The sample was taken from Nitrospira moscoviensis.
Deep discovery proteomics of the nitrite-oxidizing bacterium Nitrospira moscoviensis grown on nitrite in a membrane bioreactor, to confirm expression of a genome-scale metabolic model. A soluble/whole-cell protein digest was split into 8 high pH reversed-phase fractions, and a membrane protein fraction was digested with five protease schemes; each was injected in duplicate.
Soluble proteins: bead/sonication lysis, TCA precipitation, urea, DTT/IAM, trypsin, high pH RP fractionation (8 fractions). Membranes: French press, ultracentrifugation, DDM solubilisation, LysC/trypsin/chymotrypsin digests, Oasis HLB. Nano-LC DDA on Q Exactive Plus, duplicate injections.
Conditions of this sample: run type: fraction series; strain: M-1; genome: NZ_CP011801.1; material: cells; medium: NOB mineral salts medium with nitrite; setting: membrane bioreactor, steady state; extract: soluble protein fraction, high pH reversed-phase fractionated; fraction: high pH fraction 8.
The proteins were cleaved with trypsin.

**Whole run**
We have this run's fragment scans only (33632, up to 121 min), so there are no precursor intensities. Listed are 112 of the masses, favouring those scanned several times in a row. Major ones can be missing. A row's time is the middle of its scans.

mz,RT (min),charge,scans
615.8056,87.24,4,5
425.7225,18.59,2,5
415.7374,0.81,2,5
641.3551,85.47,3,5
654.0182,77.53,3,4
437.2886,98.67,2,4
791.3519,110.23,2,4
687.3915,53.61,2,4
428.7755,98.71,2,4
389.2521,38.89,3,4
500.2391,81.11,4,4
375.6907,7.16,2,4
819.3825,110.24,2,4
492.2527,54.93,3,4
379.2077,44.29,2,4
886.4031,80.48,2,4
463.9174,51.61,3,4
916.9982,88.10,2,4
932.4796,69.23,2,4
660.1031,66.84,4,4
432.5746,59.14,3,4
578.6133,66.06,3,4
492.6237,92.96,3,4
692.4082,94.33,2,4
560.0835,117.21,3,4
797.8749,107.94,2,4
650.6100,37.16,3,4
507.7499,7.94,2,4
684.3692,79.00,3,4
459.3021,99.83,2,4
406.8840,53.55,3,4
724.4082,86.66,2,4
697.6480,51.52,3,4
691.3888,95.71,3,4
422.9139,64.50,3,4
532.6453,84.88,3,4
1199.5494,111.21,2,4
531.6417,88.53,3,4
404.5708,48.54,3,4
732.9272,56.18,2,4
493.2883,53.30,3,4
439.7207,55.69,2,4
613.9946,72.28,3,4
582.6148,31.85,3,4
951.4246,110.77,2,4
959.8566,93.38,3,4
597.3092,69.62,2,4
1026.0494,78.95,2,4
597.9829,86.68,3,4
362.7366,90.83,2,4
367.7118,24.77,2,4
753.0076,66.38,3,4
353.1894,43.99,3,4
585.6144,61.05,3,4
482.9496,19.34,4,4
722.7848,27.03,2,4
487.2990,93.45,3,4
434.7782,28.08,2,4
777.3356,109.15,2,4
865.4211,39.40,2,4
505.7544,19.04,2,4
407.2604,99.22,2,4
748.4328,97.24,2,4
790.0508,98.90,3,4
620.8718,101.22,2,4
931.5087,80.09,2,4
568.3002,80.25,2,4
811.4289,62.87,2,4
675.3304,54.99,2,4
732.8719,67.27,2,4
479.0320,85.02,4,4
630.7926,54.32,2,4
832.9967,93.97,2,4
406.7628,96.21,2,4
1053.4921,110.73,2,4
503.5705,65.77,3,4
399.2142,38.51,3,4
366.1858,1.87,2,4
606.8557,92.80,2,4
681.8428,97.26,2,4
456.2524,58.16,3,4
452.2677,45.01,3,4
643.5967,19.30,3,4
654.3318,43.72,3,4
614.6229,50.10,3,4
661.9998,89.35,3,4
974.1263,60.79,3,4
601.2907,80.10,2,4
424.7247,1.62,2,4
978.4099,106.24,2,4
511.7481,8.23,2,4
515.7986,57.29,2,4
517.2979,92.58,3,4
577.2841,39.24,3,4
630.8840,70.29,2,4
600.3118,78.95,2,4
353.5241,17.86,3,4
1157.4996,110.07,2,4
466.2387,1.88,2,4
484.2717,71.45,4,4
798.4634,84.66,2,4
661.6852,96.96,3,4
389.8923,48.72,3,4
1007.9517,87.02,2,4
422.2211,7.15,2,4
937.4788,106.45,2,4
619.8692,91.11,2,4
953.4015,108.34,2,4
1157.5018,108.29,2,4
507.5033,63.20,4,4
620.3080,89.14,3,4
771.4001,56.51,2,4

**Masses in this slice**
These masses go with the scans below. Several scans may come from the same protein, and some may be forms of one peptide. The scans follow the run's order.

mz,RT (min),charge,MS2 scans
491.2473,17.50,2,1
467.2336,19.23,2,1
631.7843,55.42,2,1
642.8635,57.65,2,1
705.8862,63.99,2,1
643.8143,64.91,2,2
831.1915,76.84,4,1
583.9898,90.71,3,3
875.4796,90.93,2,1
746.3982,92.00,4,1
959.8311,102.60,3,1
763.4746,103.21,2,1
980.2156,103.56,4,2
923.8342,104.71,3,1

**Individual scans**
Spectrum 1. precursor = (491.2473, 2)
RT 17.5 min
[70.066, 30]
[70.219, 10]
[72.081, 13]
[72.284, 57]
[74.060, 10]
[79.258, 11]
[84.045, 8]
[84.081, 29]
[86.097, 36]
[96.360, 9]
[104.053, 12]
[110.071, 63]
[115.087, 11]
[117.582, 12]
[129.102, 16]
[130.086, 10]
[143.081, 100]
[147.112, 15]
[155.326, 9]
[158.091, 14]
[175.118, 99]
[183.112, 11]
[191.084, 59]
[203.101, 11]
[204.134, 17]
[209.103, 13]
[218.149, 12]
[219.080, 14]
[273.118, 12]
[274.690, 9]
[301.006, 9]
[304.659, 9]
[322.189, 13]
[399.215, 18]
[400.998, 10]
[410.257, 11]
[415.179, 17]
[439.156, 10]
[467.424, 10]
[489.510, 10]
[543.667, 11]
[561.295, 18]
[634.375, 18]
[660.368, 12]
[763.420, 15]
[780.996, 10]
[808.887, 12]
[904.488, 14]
Labelled peaks:
147.11	y1 +K
218.15	y2 +A
634.38	y6
763.42	y7 +E
219.08	b2 +SM
129.10	y1-H2O
130.09	y1-NH3
191.08	a2
74.06	imm(T)
84.05	imm(E-H2O)
84.08	imm(K-NH3)
86.10	imm(L/I)
104.05	imm(M)
Assignment: SMETTTIAK
Assignment confidence: favoured

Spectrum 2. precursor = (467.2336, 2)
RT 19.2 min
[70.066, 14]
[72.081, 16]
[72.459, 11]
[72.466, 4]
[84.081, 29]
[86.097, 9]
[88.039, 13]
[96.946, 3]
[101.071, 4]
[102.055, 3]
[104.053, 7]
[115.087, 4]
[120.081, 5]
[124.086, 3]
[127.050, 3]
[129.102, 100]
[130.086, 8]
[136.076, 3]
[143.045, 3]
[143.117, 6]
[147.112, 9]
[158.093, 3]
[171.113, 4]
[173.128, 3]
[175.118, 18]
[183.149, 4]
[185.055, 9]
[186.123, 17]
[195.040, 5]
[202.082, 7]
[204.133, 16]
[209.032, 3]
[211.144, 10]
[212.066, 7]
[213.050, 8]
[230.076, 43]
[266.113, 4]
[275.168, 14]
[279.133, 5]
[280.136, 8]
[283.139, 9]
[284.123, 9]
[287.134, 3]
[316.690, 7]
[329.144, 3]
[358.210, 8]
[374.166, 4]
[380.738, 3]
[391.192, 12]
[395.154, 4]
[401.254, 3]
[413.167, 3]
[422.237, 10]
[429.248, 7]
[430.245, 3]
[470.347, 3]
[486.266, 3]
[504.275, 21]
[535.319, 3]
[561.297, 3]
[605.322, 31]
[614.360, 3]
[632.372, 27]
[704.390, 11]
Labelled peaks:
175.12	y1 +R
391.19	y3 +SE
504.28	y4 +L
605.32	y5 +T
704.39	y6 +V
230.08	b2 +DN
329.14	b3 +V
158.09	y1-NH3
287.13	y2-NH3
374.17	y3-NH3
486.27	y4-H2O
212.07	b2-H2O
213.05	b2-NH3
413.17	b4-NH3
88.04	a1
202.08	a2
72.08	imm(V)
86.10	imm(L/I)
102.06	imm(E)
Assignment: DNVTLSER
Assignment confidence: secure

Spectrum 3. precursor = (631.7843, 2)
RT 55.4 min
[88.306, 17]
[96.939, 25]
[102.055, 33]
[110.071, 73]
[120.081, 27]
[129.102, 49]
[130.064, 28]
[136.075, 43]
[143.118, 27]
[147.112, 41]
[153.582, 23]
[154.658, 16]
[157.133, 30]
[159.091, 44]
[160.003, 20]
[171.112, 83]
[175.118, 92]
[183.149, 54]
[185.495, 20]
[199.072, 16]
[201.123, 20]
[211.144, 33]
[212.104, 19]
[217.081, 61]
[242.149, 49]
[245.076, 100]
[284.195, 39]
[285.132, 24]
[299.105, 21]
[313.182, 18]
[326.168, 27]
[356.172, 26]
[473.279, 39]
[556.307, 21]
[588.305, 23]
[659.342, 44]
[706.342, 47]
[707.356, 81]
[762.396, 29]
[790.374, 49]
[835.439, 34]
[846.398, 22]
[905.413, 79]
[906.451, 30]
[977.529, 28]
Labelled peaks:
175.12	y1 +R
473.28	y4 +LNA
588.31	y5 +D
659.34	y6 +A
790.37	y7 +M
905.41	y8 +D
245.08	b2 +DE
217.08	a2
102.06	imm(E)
Assignment: DEIDMADLNAR
Assignment confidence: secure

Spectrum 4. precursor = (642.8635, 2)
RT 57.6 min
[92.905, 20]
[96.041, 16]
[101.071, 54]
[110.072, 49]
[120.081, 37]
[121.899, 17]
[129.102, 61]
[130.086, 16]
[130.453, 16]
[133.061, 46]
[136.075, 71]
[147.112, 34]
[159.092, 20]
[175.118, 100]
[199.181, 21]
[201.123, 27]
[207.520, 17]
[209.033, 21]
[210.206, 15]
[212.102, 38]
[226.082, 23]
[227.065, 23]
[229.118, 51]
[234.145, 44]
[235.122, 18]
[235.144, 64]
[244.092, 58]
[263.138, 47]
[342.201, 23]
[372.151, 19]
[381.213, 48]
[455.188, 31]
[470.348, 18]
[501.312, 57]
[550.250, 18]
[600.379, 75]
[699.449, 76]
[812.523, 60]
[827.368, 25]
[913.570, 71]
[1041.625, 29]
Labelled peaks:
175.12	y1 +R
501.31	y5
600.38	y6 +V
699.45	y7 +V
812.52	y8 +L
913.57	y9 +T
1041.63	y10 +Q
244.09	b2 +DQ
372.15	b3 +Q
226.08	b2-H2O
227.07	b2-NH3
455.19	b4-H2O
101.07	imm(Q)
Assignment: DQQTLVVGGLVR
Assignment confidence: secure

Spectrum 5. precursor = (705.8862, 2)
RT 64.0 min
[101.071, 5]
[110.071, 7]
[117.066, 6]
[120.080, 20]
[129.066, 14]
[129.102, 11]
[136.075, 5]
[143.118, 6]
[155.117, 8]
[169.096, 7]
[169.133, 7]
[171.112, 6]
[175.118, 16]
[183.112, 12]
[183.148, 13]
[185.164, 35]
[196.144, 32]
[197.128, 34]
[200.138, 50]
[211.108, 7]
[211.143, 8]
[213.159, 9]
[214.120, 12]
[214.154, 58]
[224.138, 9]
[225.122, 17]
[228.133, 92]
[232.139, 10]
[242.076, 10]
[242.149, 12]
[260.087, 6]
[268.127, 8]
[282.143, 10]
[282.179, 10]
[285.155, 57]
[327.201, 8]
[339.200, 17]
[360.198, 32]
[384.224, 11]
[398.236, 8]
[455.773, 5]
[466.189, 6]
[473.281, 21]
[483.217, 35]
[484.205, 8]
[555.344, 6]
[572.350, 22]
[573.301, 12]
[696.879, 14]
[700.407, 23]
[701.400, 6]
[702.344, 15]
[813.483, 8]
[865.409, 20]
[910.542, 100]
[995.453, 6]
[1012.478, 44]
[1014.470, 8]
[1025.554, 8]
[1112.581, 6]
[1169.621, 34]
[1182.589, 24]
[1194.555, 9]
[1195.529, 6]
Labelled peaks:
175.12	y1 +R
232.14	y2 +G
360.20	y4 +GA
473.28	y5 +I
572.35	y6 +V
700.41	y7 +Q
813.48	y8 +L
910.54	y9 +P
455.77	y9^2
1169.62	y12 +GSD
242.15	b2 +QI
224.14	b2-H2O
225.12	b2-NH3
282.14	b3-NH3
483.22	b5-H2O
484.21	b5-NH3
101.07	a1
214.15	a2
696.88	precursor-H2O^2
242.08	int GSD-H2O
260.09	int GSD
339.20	int PLQ
398.24	int QVIG
Assignment: QIGSDPLQVIGAGR
Assignment confidence: secure

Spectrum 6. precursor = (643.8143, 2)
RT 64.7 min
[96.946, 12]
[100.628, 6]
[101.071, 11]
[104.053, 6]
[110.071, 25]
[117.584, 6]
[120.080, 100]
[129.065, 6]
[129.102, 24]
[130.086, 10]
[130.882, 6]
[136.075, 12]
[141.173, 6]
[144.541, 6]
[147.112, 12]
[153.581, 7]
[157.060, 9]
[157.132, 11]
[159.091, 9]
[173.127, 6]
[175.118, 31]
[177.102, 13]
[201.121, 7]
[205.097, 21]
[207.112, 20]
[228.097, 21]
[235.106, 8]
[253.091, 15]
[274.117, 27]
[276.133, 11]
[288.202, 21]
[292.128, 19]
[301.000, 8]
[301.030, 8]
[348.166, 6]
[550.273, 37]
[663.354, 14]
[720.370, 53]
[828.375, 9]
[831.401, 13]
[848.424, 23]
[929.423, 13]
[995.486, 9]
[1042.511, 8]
Labelled peaks:
175.12	y1 +R
550.27	y5
663.35	y6 +I
720.37	y7 +G
848.42	y8 +Q
995.49	y9 +F
205.10	b2 +FG
292.13	b3 +S
831.40	y8-NH3
274.12	b3-H2O
177.10	a2
207.11	int SF-CO
235.11	int SF
276.13	int FQ
101.07	imm(Q)
120.08	imm(F)
Assignment: FGSFQGIGGFNR
Assignment confidence: secure

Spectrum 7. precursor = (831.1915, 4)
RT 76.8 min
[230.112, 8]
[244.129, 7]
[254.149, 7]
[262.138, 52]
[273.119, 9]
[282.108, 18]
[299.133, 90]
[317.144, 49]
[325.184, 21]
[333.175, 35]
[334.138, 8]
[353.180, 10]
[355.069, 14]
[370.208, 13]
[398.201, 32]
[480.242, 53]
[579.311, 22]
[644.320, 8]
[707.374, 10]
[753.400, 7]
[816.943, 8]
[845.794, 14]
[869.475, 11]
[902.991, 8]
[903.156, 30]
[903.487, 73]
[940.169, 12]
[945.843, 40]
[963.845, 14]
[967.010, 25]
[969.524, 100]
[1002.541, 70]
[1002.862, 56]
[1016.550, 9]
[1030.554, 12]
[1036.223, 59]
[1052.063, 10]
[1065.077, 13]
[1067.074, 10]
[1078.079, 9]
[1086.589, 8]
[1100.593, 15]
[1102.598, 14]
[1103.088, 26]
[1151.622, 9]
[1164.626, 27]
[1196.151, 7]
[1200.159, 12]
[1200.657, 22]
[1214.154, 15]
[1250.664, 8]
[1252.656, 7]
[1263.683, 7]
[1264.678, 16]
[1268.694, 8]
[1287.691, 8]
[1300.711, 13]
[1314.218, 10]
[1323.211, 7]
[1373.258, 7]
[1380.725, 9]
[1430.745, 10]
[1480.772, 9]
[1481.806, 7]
Labelled peaks:
262.14	y2 +DK
333.18	y3 +A
480.24	y4 +F
579.31	y5 +V
707.37	y6 +Q
903.49	y8 +PV
845.79	y23^3
869.48	y24^3 +A
903.16	y25^3 +T
945.84	y26^3 +Q
969.52	y27^3 +A
1002.54	y28^3 +V
1036.22	y29^3 +T
317.14	b3 +SQT
244.13	y2-H2O
299.13	b3-H2O
398.20	b4-H2O
230.11	int QT
325.18	int PVQ
334.14	int FAD
Assignment: SQTVAQTAPGARPPIRPLTEFEAPVQVFADK
Assignment confidence: probable

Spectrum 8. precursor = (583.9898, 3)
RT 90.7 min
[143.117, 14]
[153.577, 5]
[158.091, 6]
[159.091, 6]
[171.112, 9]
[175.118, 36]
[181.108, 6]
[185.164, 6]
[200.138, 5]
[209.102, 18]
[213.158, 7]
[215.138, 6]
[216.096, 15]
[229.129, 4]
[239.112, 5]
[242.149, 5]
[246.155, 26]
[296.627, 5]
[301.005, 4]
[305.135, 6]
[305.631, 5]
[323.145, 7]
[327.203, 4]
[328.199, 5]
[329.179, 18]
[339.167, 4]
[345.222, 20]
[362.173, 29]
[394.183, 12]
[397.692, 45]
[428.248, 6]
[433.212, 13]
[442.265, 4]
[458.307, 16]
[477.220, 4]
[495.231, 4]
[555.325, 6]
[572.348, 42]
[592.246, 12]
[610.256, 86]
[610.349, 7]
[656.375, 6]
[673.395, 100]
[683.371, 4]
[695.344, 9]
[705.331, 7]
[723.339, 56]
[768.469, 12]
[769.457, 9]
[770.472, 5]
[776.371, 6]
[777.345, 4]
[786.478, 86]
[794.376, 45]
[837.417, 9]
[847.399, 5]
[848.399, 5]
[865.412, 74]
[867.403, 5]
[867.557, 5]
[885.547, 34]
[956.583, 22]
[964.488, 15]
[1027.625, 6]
Labelled peaks:
175.12	y1 +R
246.16	y2 +A
345.22	y3 +V
458.31	y4 +L
572.35	y5 +N
673.40	y6 +T
786.48	y7 +L
885.55	y8 +V
956.58	y9 +A
1027.63	y10 +A
209.10	b2 +HA
323.15	b3 +N
394.18	b4 +A
495.23	b5 +T
610.26	b6 +D
305.63	b6^2
723.34	b7 +L
362.17	b7^2
794.38	b8 +A
397.69	b8^2
865.41	b9 +A
433.21	b9^2
964.49	b10 +V
158.09	y1-NH3
229.13	y2-NH3
328.20	y3-NH3
555.33	y5-NH3
656.38	y6-NH3
768.47	y7-H2O
769.46	y7-NH3
305.14	b3-H2O
477.22	b5-H2O
239.11	b5-H2O^2
592.25	b6-H2O
296.63	b6-H2O^2
705.33	b7-H2O
776.37	b8-H2O
777.35	b8-NH3
847.40	b9-H2O
181.11	a2
695.34	a7
837.42	a9
143.12	int AV-CO
171.11	int AV
185.16	int VL-CO
213.16	int VL
215.14	int LT
216.10	int TN
242.15	int AAV
327.20	int NLV
329.18	int LTN
428.25	int VLTN
442.27	int LTNL
Assignment: HANATDLAAVLTNLVAR
Assignment confidence: secure

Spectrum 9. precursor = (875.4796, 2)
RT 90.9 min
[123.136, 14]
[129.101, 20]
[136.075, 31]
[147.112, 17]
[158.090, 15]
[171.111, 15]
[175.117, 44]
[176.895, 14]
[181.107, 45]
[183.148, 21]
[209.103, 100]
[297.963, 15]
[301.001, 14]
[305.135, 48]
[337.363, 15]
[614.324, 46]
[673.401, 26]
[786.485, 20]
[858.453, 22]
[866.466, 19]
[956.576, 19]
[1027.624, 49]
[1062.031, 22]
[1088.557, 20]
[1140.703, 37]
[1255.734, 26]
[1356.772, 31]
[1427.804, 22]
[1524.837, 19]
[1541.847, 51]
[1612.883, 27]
Same neutral mass as scan 8, in a different charge state and at about the same time. Shared peaks include scan 8's b2, y1, y6, y7, y9 and y10.
Labelled peaks:
175.12	y1 +R
673.40	y6
786.49	y7 +L
956.58	y9 +AV
1027.62	y10 +A
1140.70	y11 +L
1255.73	y12 +D
1356.77	y13 +T
1427.80	y14 +A
1541.85	y15 +N
1612.88	y16 +A
209.10	b2 +HA
158.09	y1-NH3
1524.84	y15-NH3
305.14	b3-H2O
181.11	a2
866.47	precursor-H2O^2
171.11	int AV
Assignment: HANATDLAAVLTNLVAR
Assignment confidence: secure

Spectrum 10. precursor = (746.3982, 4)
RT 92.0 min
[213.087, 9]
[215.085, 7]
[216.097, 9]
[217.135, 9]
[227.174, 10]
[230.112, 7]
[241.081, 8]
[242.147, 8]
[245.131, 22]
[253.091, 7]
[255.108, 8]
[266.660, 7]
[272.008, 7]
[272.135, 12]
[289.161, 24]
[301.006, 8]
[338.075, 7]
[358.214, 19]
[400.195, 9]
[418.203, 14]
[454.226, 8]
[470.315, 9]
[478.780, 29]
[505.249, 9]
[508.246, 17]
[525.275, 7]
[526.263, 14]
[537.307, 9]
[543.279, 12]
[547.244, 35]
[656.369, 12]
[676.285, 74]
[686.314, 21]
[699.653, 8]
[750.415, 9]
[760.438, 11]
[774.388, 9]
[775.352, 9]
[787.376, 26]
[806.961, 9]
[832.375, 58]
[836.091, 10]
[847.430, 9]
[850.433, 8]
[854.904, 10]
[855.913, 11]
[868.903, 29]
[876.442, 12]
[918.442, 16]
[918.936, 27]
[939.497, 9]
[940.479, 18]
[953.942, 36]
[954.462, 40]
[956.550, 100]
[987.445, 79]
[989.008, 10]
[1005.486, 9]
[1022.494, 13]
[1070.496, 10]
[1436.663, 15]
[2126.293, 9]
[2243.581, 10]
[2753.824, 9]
Labelled peaks:
760.44	y7
956.55	y9 +PV
478.78	y9^2
750.42	y16^2
806.96	y17^2 +I
543.28	b5
656.37	b6 +I
241.08	b2-NH3
454.23	b4-H2O
525.28	b5-H2O
230.11	a2
Assignment: QEITAIAENVAQTIGSGAATVPVGPTTTKR selected as M+1
Assignment confidence: uncertain
Close rivals: QEITAIAEN[Deamidated]VAQTIGSGAATVPVGPTTTKR (outside chance)

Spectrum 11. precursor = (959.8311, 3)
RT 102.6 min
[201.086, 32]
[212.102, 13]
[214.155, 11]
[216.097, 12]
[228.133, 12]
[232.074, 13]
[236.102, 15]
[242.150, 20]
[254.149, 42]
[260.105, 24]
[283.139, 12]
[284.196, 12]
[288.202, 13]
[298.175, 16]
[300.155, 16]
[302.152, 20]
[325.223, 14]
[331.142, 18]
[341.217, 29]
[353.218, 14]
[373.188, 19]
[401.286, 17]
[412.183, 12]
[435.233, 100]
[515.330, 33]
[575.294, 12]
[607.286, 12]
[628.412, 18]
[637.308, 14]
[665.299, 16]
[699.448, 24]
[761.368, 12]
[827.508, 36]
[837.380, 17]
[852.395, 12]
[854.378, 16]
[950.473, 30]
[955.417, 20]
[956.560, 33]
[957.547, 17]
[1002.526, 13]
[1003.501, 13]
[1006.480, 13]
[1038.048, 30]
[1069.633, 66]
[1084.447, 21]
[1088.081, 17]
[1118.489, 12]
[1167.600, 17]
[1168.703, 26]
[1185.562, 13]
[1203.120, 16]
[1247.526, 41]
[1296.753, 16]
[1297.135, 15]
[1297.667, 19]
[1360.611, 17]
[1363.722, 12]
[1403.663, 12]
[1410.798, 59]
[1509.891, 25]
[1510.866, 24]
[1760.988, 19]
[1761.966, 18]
Labelled peaks:
288.20	y2 +IR
401.29	y3 +L
515.33	y4 +N
628.41	y5 +L
699.45	y6 +A
827.51	y7 +Q
956.56	y8 +E
1069.63	y9 +L
1168.70	y10 +V
1296.75	y11 +Q
1410.80	y12 +N
1760.99	y16
1002.53	y18^2 +NE
1038.05	y19^2 +A
1167.60	y21^2 +C[Carbamidomethyl]V
1203.12	y22^2 +A
1297.14	y24^2 +GM
284.20	b3 +AVL
341.22	b4 +G
260.11	int GMA
302.15	int LGM
331.14	int AC[Carbamidomethyl]V
373.19	int LGMA
Assignment: AVLGMAC[Carbamidomethyl]VANEGGHVNQVLEQALNLIR selected as M+1
Assignment confidence: secure

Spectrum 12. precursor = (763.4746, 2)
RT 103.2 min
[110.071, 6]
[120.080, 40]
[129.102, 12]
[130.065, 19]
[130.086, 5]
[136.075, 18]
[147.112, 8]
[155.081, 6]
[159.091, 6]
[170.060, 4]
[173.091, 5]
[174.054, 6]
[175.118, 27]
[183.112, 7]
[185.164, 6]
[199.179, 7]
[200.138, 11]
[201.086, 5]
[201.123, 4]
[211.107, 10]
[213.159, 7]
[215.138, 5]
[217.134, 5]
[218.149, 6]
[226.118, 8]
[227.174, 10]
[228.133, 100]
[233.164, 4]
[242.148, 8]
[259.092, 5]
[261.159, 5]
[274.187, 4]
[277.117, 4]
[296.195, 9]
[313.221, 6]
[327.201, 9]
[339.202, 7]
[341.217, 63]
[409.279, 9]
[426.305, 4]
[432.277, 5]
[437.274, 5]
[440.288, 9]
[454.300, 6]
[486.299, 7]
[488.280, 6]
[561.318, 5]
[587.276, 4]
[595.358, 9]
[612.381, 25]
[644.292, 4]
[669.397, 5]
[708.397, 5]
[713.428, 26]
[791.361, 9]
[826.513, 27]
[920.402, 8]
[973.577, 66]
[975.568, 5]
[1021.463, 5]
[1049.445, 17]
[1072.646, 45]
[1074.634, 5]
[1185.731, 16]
Labelled peaks:
175.12	y1 +R
274.19	y2 +V
612.38	y5 +PQL
713.43	y6 +T
826.51	y7 +L
973.58	y8 +F
1072.65	y9 +V
1185.73	y10 +L
228.13	b2 +LN
341.22	b3 +L
454.30	b4 +L
595.36	y5-NH3
211.11	b2-NH3
437.27	b4-NH3
200.14	a2
313.22	a3
426.31	a4
185.16	int LV-CO
199.18	int LL-CO
213.16	int LV
215.14	int LT
226.12	int PQ
227.17	int LL
233.16	int FL-CO
242.15	int QL
261.16	int FL
339.20	int PQL
440.29	int NLLV
120.08	imm(F)
Assignment: LNLLVFLTPQLVR
Assignment confidence: secure

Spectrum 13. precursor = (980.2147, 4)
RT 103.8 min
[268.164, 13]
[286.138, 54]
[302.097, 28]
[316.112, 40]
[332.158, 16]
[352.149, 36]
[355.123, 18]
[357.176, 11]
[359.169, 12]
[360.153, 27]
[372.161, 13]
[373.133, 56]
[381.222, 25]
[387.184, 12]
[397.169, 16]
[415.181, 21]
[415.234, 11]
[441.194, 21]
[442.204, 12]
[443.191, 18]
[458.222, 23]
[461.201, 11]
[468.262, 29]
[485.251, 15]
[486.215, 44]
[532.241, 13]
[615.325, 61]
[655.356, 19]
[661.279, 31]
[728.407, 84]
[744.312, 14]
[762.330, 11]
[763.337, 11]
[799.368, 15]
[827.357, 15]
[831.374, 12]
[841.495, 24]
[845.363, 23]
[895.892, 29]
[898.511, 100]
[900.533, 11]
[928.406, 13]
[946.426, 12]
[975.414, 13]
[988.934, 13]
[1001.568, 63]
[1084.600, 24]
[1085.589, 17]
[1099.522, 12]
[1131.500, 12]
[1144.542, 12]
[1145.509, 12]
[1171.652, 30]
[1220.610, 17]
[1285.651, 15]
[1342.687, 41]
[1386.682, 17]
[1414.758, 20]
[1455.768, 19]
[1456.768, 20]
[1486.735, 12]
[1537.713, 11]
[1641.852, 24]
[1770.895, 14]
Labelled peaks: none made
Assignment: unidentified

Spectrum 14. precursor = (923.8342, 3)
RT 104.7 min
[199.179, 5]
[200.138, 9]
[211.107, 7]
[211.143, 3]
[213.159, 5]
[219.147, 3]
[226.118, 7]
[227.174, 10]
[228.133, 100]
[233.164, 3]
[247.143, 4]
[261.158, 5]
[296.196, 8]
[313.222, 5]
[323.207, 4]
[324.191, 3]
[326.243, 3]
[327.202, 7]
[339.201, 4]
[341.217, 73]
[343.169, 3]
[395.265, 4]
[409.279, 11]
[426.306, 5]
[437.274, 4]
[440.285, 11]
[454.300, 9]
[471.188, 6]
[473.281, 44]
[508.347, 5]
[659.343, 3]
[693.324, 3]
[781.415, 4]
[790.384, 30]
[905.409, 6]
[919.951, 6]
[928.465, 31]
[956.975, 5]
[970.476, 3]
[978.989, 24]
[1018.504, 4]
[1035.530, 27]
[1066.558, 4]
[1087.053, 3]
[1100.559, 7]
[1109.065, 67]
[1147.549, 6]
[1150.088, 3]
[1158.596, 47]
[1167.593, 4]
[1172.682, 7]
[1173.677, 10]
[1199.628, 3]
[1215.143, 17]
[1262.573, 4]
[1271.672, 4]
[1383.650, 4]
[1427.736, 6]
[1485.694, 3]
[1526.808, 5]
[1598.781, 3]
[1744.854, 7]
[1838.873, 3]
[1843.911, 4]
Relative to scan 12, this peptide measures about 1243.55 Da heavier. Shared peaks include that scan's b2, b3 and b4.
Labelled peaks:
473.28	y4
659.34	y6 +AD
790.38	y7 +M
905.41	y8 +D
1262.57	y11 +DEI
928.47	y16^2
978.99	y17^2 +T
1035.53	y18^2 +L
1109.07	y19^2 +F
1158.60	y20^2 +V
1215.14	y21^2 +L
1271.67	y22^2 +L
228.13	b2 +LN
341.22	b3 +L
454.30	b4 +L
343.17	y3-NH3
919.95	y16-NH3^2
970.48	y17-NH3^2
1100.56	y19-NH3^2
1150.09	y20-NH3^2
211.11	b2-NH3
323.21	b3-H2O
324.19	b3-NH3
437.27	b4-NH3
200.14	a2
313.22	a3
426.31	a4
199.18	int LL-CO
213.16	int LV
219.15	int VF-CO
226.12	int PQ
227.17	int LL
233.16	int FL-CO
247.14	int VF
261.16	int FL
326.24	int LLV
339.20	int PQL
440.29	int NLLV
Assignment: LNLLVFLTPQLVRDEIDMADLNAR
Assignment confidence: secure

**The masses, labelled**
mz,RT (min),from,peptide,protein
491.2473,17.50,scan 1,SMETTTIAK (uncertain),"Putative general secretion pathway protein D (A0A0K2GJ26), if the peptide is right"
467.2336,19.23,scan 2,DNVTLSER,Putative general secretion pathway protein D (A0A0K2GJ26)
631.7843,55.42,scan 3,DEIDMADLNAR,Putative general secretion pathway protein D (A0A0K2GJ26)
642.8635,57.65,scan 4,DQQTLVVGGLVR,Putative general secretion pathway protein D (A0A0K2GJ26)
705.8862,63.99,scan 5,QIGSDPLQVIGAGR,Putative general secretion pathway protein D (A0A0K2GJ26)
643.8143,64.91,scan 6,FGSFQGIGGFNR,Putative general secretion pathway protein D (A0A0K2GJ26)
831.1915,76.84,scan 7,SQTVAQTAPGARPPIRPLTEFEAPVQVFADK,Putative general secretion pathway protein D (A0A0K2GJ26)
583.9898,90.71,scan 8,HANATDLAAVLTNLVAR,Putative general secretion pathway protein D (A0A0K2GJ26)
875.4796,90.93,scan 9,HANATDLAAVLTNLVAR,Putative general secretion pathway protein D (A0A0K2GJ26)
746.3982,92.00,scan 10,QEITAIAENVAQTIGSGAATVPVGPTTTKR selected as M+1 (only a guess),"Putative general secretion pathway protein D (A0A0K2GJ26), if the peptide is right"
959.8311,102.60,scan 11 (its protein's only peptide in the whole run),AVLGMAC[Carbamidomethyl]VANEGGHVNQVLEQALNLIR selected as M+1,YlxP-like protein (A0A0K2GIU3) (rests on one peptide)
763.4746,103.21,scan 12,LNLLVFLTPQLVR,Putative general secretion pathway protein D (A0A0K2GJ26)
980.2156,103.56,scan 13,unknown,-
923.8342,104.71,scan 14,LNLLVFLTPQLVRDEIDMADLNAR,Putative general secretion pathway protein D (A0A0K2GJ26)

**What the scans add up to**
- Scans 2, 3, 4, 5, 6, 7, 8, 9, 12 and 14: 9 peptides of Putative general secretion pathway protein D (NITMOv2_4575, A0A0K2GJ26). These scans cover residues 181-228, 275-300, 454-473 and 498-521 of its 567 residues. Scans 1 and 10 may belong here too.